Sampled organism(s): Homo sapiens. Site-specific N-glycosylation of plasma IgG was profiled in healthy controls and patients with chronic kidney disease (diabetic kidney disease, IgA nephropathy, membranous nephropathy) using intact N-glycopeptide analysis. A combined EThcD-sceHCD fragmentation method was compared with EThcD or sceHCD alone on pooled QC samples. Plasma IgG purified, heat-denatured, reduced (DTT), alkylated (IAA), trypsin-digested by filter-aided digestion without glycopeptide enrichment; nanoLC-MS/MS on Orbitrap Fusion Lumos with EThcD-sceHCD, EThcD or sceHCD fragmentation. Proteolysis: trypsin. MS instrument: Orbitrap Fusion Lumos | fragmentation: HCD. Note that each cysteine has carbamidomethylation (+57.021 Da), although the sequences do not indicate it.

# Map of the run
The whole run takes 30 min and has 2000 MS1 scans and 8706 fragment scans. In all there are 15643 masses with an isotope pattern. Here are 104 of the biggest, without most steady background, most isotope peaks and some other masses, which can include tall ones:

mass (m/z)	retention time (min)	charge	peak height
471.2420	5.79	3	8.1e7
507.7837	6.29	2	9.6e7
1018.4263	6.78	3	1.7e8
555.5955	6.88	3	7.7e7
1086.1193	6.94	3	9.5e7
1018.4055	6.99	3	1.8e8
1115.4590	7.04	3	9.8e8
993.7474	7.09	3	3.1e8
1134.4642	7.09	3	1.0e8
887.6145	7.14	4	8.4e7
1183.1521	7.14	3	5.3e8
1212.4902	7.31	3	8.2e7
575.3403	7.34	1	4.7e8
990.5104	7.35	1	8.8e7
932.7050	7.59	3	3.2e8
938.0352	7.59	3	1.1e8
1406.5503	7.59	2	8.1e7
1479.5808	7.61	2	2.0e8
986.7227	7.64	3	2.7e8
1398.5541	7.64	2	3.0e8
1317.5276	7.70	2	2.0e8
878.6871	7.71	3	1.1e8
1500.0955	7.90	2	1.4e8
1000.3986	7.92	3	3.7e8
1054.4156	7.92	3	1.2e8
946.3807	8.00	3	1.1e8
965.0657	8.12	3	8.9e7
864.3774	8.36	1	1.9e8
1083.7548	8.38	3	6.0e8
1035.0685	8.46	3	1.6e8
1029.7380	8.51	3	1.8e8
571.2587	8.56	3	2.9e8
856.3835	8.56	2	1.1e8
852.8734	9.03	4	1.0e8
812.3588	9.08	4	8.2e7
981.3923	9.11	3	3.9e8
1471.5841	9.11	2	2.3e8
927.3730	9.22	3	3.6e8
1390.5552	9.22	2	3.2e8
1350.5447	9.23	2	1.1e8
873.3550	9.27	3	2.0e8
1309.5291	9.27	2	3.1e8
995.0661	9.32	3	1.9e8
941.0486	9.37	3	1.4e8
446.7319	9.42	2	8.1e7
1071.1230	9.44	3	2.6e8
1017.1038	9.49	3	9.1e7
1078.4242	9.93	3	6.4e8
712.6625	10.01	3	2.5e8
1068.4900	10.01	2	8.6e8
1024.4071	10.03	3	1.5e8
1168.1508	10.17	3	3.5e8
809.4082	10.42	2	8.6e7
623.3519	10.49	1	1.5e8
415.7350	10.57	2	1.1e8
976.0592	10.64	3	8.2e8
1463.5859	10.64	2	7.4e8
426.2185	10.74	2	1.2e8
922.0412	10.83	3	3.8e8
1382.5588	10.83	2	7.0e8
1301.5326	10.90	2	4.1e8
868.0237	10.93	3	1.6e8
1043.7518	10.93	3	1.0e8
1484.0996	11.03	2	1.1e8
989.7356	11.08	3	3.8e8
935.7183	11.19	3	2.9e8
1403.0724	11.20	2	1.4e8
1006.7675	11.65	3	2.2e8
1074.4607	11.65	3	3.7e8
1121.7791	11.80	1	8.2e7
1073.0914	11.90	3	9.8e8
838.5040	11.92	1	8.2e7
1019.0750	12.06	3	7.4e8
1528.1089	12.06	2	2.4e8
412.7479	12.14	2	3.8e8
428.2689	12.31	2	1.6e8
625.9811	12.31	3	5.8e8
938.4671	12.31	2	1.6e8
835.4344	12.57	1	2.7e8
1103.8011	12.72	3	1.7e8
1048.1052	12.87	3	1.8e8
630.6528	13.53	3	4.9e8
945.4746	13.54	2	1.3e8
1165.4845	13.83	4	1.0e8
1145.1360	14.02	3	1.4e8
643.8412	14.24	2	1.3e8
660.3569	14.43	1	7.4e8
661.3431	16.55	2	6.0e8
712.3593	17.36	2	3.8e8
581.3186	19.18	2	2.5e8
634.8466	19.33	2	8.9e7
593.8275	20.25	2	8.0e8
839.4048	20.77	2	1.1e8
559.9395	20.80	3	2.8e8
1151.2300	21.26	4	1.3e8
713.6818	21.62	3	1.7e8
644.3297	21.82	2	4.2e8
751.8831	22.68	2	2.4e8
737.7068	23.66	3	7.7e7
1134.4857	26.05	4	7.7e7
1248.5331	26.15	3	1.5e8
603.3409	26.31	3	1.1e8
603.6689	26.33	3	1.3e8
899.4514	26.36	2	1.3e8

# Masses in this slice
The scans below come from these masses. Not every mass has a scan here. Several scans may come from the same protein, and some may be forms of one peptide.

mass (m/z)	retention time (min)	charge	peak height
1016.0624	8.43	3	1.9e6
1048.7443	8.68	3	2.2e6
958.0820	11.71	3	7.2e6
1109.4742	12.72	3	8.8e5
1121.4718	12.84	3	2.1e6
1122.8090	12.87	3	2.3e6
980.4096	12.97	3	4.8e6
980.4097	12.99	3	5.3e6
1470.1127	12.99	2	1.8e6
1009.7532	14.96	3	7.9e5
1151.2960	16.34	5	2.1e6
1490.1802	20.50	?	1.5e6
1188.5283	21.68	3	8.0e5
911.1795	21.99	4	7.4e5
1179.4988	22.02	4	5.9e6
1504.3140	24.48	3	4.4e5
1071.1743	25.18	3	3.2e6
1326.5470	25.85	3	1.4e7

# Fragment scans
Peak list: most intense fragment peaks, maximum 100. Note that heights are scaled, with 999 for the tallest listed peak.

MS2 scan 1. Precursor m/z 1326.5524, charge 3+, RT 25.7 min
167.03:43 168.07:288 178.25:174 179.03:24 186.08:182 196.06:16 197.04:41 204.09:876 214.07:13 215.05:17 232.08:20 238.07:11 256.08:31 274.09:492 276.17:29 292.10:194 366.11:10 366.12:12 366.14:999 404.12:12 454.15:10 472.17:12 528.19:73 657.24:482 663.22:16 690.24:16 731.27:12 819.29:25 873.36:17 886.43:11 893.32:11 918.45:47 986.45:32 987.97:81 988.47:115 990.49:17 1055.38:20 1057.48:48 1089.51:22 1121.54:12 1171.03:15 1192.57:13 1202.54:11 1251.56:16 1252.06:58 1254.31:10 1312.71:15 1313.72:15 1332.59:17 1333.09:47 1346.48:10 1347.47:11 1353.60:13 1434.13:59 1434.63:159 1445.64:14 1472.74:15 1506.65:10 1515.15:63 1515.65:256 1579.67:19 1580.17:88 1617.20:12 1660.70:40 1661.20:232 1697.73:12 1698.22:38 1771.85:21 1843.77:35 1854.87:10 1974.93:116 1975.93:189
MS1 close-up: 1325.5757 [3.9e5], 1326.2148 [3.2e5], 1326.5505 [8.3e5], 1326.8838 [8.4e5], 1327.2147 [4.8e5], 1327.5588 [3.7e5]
Interpreted peaks:
276.17: y2 +TR
663.22: b5
873.36: b7 +PL
986.45: b8 +L
1057.48: b9 +A
168.07: oxonium HexNAc-2H2O
186.08: oxonium HexNAc-H2O
204.09: oxonium HexNAc
274.09: oxonium NeuAc-H2O
292.10: oxonium NeuAc
366.14: oxonium HexHexNAc
528.19: oxonium Hex2HexNAc
657.24: oxonium HexHexNAcNeuAc
886.43: Y0++
987.97: Y1++
1089.51: Y2++
1251.56: Y4++
1332.59: Y5++
1771.85: Y0
1974.93: Y1
404.12: int CQD
988.47: Y1++ 13C
1252.06: Y4++ 13C
1333.09: Y5++ 13C
1975.93: Y1 13C
Candidate peptides:
#1 VCQDCPLLAPLN[+2204.7724]DTR at M+1 (confidence 0.90)

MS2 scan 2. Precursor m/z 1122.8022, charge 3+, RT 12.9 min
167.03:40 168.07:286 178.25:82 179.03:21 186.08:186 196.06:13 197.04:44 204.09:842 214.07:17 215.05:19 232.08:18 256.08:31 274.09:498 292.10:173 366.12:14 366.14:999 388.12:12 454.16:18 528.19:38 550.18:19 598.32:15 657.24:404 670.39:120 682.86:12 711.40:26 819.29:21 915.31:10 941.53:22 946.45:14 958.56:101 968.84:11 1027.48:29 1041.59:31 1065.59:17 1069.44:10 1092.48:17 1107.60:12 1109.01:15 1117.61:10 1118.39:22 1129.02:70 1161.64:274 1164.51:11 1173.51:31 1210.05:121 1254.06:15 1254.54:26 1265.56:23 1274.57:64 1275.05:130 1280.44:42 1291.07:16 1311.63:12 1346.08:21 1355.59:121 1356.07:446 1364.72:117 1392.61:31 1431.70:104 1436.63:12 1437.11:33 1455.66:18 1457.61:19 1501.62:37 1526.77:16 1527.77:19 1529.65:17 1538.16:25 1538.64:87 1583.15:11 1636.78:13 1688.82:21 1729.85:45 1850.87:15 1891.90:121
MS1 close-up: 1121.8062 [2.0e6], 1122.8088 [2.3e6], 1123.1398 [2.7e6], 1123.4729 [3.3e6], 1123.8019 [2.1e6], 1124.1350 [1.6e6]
Interpreted peaks:
598.32: b6
711.40: b7 +I
168.07: oxonium HexNAc-2H2O
186.08: oxonium HexNAc-H2O
204.09: oxonium HexNAc
274.09: oxonium NeuAc-H2O
292.10: oxonium NeuAc
366.14: oxonium HexHexNAc
528.19: oxonium Hex2HexNAc
657.24: oxonium HexHexNAcNeuAc
682.86: Y2++
958.56: Y0
1161.64: Y1
1364.72: Y2
1526.77: Y3
1688.82: Y4
1850.87: Y5
1527.77: Y3 13C
Candidate peptides:
#1 TPLTAN[+2407.8518]ITK (confidence 0.90)

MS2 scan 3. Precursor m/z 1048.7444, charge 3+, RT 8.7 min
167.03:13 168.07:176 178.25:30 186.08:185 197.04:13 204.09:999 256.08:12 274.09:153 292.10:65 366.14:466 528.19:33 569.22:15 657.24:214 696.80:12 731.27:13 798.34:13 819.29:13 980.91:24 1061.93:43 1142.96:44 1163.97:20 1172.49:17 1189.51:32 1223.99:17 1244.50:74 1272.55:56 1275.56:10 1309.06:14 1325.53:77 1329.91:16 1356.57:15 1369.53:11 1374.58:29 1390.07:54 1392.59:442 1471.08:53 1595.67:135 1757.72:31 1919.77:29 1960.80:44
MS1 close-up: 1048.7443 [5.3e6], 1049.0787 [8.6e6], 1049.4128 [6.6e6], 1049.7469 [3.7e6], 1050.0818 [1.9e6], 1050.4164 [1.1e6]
Interpreted peaks: -
Candidate peptides: not identified

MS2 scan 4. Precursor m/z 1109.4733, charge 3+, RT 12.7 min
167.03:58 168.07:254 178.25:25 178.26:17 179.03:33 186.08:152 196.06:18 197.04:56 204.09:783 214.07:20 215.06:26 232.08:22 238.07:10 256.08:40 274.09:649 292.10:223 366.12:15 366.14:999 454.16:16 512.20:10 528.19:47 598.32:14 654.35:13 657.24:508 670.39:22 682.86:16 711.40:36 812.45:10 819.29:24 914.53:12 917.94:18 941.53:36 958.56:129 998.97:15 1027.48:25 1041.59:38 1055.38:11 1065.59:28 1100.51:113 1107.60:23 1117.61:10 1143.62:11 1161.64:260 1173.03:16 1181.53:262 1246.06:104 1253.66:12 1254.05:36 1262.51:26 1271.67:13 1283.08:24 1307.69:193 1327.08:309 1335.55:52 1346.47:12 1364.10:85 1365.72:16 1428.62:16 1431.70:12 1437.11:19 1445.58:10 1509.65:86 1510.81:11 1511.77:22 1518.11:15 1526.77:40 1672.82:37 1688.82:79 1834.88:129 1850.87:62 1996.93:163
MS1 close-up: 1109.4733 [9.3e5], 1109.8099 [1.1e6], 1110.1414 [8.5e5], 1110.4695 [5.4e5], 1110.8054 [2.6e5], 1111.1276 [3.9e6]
Interpreted peaks:
598.32: b6
711.40: b7 +I
812.45: b8 +T
168.07: oxonium HexNAc-2H2O
186.08: oxonium HexNAc-H2O
204.09: oxonium HexNAc
274.09: oxonium NeuAc-H2O
292.10: oxonium NeuAc
366.14: oxonium HexHexNAc
512.20: oxonium HexHexNAcFuc
528.19: oxonium Hex2HexNAc
654.35: Y1+Fuc++
657.24: oxonium HexHexNAcNeuAc
682.86: Y2++
958.56: Y0
1161.64: Y1
1307.69: Y1+Fuc
1526.77: Y3
1688.82: Y4
1850.87: Y5
Candidate peptides:
#1 TPLTANITK plus an N-glycan near 2368 Da; its composition is open (confidence 0.90)

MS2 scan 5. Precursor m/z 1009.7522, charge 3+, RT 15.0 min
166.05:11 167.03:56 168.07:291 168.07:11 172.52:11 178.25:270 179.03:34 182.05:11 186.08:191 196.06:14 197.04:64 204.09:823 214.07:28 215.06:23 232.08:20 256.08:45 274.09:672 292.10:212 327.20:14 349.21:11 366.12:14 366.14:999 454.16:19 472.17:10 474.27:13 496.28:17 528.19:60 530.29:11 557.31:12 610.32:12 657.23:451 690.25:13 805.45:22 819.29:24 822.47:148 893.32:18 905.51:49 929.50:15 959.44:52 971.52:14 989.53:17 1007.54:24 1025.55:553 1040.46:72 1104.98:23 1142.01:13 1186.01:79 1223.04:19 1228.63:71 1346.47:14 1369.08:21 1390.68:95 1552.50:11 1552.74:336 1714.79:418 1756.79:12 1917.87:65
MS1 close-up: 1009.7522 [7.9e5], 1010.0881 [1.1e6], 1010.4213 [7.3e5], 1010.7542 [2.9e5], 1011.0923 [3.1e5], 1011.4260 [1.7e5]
Interpreted peaks:
349.21: y3 +TTK
496.28: y4 +F
610.32: y5 +N
327.20: b3 +VLN
474.27: b4 +F
557.31: b5-H2O
168.07: oxonium HexNAc-2H2O
186.08: oxonium HexNAc-H2O
204.09: oxonium HexNAc
274.09: oxonium NeuAc-H2O
292.10: oxonium NeuAc
366.14: oxonium HexHexNAc
528.19: oxonium Hex2HexNAc
657.23: oxonium HexHexNAcNeuAc
822.47: Y0
1025.55: Y1
1228.63: Y2
1390.68: Y3
1552.74: Y4
1714.79: Y5
Candidate peptides:
#1 VLN[+2204.7724]FTTK (confidence 0.90)

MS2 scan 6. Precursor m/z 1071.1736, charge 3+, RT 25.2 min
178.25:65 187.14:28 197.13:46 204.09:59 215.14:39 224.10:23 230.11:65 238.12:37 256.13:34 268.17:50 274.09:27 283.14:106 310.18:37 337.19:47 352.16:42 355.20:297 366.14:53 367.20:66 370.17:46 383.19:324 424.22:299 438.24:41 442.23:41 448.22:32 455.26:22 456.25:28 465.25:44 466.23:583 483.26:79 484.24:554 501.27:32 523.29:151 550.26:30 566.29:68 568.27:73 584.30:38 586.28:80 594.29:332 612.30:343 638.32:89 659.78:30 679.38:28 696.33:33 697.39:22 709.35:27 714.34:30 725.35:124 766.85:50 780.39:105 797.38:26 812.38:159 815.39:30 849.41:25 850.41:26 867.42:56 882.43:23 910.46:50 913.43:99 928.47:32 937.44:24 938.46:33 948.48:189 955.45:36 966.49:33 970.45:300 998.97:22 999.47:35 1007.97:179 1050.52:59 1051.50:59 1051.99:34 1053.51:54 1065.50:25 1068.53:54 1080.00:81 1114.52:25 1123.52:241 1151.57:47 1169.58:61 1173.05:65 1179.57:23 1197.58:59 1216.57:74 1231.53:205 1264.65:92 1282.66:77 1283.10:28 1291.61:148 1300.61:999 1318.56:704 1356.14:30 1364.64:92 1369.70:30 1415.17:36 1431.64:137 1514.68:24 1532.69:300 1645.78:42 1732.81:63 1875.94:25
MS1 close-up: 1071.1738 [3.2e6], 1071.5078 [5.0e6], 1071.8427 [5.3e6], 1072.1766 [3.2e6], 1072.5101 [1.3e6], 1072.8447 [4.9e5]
Interpreted peaks:
1318.56: y9
659.78: y9++
1431.64: y10 +L
1007.97: y16++
998.97: y16-H2O++
999.47: y16-H2O++ 13C
Candidate peptides:
#1 TDPPIIEGNMEAARAVDLIPW[+31.9898]M[+15.9949]EYEFR (confidence 0.35)
#2 another sequence or form (confidence 0.65)

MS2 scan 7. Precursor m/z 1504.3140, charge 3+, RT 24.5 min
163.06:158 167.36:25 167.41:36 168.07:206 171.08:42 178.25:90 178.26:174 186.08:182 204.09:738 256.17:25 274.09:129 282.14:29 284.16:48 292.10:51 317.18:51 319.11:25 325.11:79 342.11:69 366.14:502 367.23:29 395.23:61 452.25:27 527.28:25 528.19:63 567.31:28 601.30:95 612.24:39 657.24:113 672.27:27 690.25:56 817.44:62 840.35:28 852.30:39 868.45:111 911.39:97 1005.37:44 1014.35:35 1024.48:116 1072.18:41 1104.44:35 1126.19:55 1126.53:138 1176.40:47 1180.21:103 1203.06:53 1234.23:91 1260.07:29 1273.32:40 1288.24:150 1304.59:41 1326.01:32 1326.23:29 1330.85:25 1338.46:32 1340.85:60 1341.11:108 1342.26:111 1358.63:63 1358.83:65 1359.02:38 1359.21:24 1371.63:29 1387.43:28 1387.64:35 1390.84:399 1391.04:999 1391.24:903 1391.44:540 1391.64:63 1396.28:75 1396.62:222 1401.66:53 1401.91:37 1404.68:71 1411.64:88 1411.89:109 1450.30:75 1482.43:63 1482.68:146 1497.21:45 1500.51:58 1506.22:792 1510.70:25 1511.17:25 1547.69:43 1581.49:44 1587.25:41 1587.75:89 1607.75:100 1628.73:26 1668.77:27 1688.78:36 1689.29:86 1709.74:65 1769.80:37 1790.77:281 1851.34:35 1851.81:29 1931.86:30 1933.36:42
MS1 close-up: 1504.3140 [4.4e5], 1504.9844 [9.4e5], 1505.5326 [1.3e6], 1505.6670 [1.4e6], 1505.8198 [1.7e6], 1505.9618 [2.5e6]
Interpreted peaks:
342.11: y2 +CY
672.27: y6
1005.37: y9 +MSD
1104.44: y10 +V
817.44: b8
168.07: oxonium HexNAc-2H2O
186.08: oxonium HexNAc-H2O
204.09: oxonium HexNAc
366.14: oxonium HexHexNAc
528.19: oxonium Hex2HexNAc
1072.18: Y2+++
1126.19: Y3+++
1180.21: Y4+++
1234.23: Y5+++
1404.68: Y0++
1506.22: Y1++
1607.75: Y2++
1688.78: Y3++
1769.80: Y4++
317.18: int KST
319.11: int GTC
1126.53: Y3+++ 13C
1689.29: Y3++ 13C
Candidate peptides:
#1 TVDKSTGKPTLYNVSLVMSDTAGTCY, glycosylated (about 1703 Da of glycan, composition uncertain) (confidence 0.90)

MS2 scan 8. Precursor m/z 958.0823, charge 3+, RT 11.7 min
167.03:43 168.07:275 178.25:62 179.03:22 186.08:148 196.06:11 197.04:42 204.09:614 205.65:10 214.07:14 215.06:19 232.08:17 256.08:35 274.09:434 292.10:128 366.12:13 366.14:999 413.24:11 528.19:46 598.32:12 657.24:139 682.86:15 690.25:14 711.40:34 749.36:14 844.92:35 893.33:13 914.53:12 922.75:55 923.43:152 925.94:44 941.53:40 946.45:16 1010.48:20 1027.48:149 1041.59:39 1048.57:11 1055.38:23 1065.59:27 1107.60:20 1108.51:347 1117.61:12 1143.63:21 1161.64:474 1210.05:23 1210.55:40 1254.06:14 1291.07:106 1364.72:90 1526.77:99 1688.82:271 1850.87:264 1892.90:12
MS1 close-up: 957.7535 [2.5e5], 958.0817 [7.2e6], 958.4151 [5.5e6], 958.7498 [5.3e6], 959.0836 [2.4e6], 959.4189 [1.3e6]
Interpreted peaks:
413.24: b4
598.32: b6 +AN
711.40: b7 +I
168.07: oxonium HexNAc-2H2O
186.08: oxonium HexNAc-H2O
204.09: oxonium HexNAc
274.09: oxonium NeuAc-H2O
292.10: oxonium NeuAc
366.14: oxonium HexHexNAc
528.19: oxonium Hex2HexNAc
657.24: oxonium HexHexNAcNeuAc
682.86: Y2++
844.92: Y4++
925.94: Y5++
1161.64: Y1
1364.72: Y2
1526.77: Y3
1688.82: Y4
1850.87: Y5
Candidate peptides:
#1 TPLTAN[+1913.6770]ITK (confidence 0.90)

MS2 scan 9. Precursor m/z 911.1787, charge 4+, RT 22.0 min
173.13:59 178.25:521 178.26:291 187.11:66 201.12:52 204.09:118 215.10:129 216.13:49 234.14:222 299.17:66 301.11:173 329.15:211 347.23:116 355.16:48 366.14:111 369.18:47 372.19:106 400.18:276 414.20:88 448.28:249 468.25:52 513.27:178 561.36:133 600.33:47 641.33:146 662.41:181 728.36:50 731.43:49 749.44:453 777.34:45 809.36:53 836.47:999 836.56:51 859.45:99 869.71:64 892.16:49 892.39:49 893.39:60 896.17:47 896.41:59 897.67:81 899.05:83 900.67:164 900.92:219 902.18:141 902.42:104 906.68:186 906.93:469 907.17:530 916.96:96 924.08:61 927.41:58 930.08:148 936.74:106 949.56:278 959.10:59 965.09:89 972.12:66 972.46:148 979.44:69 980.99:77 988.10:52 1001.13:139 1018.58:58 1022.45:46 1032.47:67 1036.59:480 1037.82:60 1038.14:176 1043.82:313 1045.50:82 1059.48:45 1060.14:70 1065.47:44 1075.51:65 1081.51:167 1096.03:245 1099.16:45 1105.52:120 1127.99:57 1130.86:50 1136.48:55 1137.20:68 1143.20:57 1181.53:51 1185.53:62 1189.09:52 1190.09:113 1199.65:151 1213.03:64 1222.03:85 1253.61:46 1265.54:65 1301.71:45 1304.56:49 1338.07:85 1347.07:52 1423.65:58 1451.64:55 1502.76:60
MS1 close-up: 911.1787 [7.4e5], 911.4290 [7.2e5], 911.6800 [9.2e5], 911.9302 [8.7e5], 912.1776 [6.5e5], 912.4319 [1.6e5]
Interpreted peaks: -
Candidate peptides: unassigned

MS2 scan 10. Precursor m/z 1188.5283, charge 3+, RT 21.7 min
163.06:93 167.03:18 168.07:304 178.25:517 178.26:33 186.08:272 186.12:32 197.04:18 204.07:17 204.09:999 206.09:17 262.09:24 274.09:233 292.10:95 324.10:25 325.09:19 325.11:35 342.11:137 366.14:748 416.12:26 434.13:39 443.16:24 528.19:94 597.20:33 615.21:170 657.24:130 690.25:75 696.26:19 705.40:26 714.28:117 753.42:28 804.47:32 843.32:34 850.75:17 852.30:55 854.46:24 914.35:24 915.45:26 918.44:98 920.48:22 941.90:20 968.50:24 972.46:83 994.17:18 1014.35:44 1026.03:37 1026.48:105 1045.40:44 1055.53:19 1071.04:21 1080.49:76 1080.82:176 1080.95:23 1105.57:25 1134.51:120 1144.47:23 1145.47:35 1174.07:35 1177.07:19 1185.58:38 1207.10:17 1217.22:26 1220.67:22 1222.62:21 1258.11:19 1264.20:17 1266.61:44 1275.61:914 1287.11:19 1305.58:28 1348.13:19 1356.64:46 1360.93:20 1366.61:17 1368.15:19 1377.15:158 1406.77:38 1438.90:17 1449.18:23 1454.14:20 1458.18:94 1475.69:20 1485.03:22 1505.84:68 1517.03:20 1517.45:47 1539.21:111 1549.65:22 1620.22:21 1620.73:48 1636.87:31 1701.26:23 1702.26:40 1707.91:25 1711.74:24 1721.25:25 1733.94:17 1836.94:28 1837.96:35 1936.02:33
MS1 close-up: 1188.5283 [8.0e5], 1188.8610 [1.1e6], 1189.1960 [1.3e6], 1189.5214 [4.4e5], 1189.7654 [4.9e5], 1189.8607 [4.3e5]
Interpreted peaks:
342.11: y2 +CY
443.16: y3 +T
615.21: y5 +DG
714.28: y6 +V
843.32: y7 +E
914.35: y8 +A
1045.40: y9 +M
1144.47: y10 +V
705.40: b7
804.47: b8 +V
324.10: y2-H2O
597.20: y5-H2O
696.26: y6-H2O
168.07: oxonium HexNAc-2H2O
186.08: oxonium HexNAc-H2O
204.09: oxonium HexNAc
366.14: oxonium HexHexNAc
528.19: oxonium Hex2HexNAc
850.75: Y1+++
918.44: Y2+++
972.46: Y3+++
1026.48: Y4+++
1080.49: Y5+++
1174.07: Y0++
1275.61: Y1++
1377.15: Y2++
1458.18: Y3++
1539.21: Y4++
1620.22: Y5++
186.12: int GK
262.09: int TC
434.13: int DGTC
1080.82: Y5+++ 13C
1620.73: Y5++ 13C
Candidate peptides:
#1 LAGKPTHVNVSVVMAEVDGTCY with an N-glycan of about 1216 Da, composition not settled (confidence 0.90)

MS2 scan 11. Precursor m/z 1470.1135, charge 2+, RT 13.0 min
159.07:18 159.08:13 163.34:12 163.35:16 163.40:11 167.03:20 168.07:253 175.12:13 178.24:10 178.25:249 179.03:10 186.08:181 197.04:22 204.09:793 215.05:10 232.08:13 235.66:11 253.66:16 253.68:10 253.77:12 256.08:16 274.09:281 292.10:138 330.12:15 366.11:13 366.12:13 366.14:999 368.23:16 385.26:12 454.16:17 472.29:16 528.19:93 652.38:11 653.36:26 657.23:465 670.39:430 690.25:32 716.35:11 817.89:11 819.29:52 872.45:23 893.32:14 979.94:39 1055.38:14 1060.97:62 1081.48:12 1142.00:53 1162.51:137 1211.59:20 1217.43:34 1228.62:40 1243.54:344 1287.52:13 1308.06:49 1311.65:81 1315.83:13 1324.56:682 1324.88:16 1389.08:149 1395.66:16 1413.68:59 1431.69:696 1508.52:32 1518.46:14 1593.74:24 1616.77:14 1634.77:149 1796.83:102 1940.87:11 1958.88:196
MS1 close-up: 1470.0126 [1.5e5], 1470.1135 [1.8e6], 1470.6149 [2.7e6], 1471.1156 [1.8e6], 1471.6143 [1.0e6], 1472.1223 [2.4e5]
Interpreted peaks:
175.12: y1 +R
385.26: y3 +PL
472.29: y4 +S
670.39: y6 +PT
872.45: y8 +SD
368.23: y3-NH3
652.38: y6-H2O
653.36: y6-NH3
168.07: oxonium HexNAc-2H2O
186.08: oxonium HexNAc-H2O
204.09: oxonium HexNAc
274.09: oxonium NeuAc-H2O
292.10: oxonium NeuAc
366.14: oxonium HexHexNAc
528.19: oxonium Hex2HexNAc
657.23: oxonium HexHexNAcNeuAc
716.35: Y1++
817.89: Y2++
979.94: Y4++
1060.97: Y5++
1228.62: Y0
1431.69: Y1
1634.77: Y2
1796.83: Y3
1958.88: Y4
Candidate peptides:
#1 EN[+1710.5977]ISDPTSPLR (confidence 0.90)

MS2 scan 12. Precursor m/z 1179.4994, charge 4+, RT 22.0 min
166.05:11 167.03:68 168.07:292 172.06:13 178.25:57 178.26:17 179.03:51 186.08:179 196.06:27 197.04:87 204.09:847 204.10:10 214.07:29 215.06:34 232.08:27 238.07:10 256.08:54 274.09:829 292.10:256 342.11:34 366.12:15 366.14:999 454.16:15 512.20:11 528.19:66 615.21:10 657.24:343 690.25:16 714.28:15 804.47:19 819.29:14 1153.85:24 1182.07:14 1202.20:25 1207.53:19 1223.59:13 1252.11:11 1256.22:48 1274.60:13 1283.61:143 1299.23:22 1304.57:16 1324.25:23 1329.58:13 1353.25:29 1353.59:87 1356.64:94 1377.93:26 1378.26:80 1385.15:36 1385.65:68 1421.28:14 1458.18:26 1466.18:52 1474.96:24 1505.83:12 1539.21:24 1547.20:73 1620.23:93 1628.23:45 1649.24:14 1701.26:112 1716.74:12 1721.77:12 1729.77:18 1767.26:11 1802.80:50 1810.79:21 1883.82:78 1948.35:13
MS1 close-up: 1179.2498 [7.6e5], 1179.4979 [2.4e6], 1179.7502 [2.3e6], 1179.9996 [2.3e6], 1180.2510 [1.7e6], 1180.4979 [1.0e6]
Interpreted peaks: -
Candidate peptides: no peptide assigned

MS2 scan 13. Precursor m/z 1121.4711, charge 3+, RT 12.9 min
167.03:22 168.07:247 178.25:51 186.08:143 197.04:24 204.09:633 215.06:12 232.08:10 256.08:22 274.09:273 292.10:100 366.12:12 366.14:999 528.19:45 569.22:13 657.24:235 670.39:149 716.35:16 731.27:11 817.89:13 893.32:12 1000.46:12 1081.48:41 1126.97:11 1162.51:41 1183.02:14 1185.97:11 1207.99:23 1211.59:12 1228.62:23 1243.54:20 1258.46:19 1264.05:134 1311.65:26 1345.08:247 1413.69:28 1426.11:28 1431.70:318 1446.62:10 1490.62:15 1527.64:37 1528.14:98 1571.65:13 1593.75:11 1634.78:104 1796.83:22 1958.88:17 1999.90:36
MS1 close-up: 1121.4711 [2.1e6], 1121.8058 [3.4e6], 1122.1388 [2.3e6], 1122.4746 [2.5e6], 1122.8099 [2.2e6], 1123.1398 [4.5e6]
Interpreted peaks: -
Candidate peptides: unknown

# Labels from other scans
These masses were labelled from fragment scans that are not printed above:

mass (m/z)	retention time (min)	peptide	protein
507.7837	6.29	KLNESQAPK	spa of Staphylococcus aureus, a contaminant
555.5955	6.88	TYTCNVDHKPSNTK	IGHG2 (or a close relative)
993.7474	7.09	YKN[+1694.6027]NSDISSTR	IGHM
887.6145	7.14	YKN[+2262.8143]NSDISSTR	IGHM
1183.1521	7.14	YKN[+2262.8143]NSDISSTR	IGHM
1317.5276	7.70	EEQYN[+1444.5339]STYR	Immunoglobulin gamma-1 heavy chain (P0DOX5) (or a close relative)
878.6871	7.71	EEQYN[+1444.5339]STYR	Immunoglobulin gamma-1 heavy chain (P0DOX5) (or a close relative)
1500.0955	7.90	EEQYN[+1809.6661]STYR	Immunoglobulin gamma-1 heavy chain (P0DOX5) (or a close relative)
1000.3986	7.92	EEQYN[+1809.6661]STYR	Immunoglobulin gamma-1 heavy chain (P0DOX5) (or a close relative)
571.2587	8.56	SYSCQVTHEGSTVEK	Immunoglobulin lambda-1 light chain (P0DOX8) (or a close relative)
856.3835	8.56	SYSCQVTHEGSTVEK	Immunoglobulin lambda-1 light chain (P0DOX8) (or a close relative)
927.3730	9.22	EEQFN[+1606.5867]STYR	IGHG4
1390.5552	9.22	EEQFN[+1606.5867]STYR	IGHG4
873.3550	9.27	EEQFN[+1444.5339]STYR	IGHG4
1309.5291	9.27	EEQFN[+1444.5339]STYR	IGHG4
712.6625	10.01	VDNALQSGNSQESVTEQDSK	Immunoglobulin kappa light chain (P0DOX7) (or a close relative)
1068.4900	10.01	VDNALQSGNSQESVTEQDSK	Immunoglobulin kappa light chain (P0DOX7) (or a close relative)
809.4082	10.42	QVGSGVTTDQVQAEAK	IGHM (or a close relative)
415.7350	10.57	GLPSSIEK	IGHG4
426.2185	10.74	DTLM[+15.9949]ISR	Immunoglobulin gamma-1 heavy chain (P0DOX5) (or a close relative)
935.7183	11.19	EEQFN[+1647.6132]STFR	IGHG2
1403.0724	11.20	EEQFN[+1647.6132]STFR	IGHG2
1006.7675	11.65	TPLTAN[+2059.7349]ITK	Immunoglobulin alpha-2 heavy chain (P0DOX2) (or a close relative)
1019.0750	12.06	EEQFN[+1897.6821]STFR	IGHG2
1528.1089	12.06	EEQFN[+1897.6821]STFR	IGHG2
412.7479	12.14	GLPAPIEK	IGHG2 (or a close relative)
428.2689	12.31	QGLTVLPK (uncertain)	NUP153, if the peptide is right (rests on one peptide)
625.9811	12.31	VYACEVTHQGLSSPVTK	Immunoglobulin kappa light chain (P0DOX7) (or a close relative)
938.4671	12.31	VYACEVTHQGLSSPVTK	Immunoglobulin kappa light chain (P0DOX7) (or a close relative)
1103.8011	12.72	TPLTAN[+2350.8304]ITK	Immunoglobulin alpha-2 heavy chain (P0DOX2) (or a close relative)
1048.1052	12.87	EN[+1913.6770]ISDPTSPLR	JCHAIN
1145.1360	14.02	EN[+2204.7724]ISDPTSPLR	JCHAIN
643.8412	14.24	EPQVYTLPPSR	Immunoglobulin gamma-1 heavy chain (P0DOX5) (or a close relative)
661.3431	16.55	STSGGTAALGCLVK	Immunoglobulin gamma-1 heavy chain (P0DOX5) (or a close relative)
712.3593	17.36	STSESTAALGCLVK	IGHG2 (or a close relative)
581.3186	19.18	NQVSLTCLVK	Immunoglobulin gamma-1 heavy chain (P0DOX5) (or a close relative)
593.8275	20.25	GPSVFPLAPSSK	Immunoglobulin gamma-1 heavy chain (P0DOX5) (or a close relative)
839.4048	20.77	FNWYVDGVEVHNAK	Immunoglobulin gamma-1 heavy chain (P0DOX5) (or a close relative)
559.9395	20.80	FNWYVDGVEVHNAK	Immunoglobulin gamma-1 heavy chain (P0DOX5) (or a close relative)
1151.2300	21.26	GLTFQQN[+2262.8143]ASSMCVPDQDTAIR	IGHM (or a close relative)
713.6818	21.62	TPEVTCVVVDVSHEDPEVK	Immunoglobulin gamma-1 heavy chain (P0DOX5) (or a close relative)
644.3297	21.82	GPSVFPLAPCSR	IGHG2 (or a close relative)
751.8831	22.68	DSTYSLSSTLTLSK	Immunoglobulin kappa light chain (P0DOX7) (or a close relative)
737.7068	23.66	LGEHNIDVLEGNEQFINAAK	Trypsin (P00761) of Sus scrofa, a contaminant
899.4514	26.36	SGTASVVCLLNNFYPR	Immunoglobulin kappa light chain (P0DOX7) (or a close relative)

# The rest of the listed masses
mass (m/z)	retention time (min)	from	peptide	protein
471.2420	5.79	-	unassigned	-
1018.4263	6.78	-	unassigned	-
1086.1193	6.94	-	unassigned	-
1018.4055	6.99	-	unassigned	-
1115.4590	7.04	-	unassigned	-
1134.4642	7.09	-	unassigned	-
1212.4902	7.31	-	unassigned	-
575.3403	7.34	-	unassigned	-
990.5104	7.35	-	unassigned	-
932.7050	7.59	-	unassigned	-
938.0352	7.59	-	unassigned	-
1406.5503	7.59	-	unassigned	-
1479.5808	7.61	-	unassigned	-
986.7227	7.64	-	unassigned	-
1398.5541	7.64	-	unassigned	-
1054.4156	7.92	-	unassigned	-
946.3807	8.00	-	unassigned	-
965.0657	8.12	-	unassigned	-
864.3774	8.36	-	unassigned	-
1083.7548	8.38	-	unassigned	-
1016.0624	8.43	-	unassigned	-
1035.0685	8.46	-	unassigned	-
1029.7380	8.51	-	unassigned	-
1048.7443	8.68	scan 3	unassigned	-
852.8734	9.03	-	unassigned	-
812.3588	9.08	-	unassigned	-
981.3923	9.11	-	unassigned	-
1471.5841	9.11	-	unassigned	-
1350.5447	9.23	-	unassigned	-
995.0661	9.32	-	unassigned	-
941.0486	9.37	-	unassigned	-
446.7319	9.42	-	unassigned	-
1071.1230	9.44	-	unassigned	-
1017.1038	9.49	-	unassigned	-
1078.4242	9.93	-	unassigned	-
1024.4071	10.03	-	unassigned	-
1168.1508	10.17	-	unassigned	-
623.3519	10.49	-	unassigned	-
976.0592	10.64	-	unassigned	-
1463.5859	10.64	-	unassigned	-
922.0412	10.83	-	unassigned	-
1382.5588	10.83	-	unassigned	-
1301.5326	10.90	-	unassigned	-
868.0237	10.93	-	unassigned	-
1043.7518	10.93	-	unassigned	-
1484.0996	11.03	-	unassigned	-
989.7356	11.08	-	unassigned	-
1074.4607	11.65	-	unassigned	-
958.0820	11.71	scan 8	TPLTAN[+1913.6770]ITK	Immunoglobulin alpha-2 heavy chain (P0DOX2) (or a close relative)
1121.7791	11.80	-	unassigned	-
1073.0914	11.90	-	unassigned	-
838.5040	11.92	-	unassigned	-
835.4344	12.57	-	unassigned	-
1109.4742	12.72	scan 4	TPLTANITK, glycosylated (about 2368 Da of glycan, composition uncertain)	Immunoglobulin alpha-2 heavy chain (P0DOX2) (or a close relative)
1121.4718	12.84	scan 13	unassigned	-
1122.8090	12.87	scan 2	TPLTAN[+2407.8518]ITK	Immunoglobulin alpha-2 heavy chain (P0DOX2) (or a close relative)
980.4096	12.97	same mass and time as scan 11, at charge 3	EN[+1710.5977]ISDPTSPLR	JCHAIN
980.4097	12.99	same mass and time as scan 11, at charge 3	EN[+1710.5977]ISDPTSPLR	JCHAIN
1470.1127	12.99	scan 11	EN[+1710.5977]ISDPTSPLR	JCHAIN
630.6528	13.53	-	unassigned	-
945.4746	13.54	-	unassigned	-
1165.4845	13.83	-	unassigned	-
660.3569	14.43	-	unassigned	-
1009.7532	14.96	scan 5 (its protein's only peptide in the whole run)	VLN[+2204.7724]FTTK	C6 (rests on one peptide)
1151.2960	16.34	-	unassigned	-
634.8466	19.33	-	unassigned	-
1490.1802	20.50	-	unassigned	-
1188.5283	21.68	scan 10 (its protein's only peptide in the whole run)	LAGKPTHVNVSVVMAEVDGTCY, glycosylated (about 1216 Da of glycan, composition uncertain)	IGHA1 (rests on one peptide)
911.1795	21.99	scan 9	unassigned	-
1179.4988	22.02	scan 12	unassigned	-
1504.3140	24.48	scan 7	TVDKSTGKPTLYNVSLVMSDTAGTCY plus an N-glycan near 1703 Da; its composition is open	Immunoglobulin mu heavy chain (P0DOX6)
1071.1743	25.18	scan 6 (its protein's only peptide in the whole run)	TDPPIIEGNMEAARAVDLIPW[+31.9898]M[+15.9949]EYEFR (only a guess)	CNTN1, if the peptide is right (rests on one peptide)
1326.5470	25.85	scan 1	VCQDCPLLAPLN[+2204.7724]DTR at M+1	AHSG
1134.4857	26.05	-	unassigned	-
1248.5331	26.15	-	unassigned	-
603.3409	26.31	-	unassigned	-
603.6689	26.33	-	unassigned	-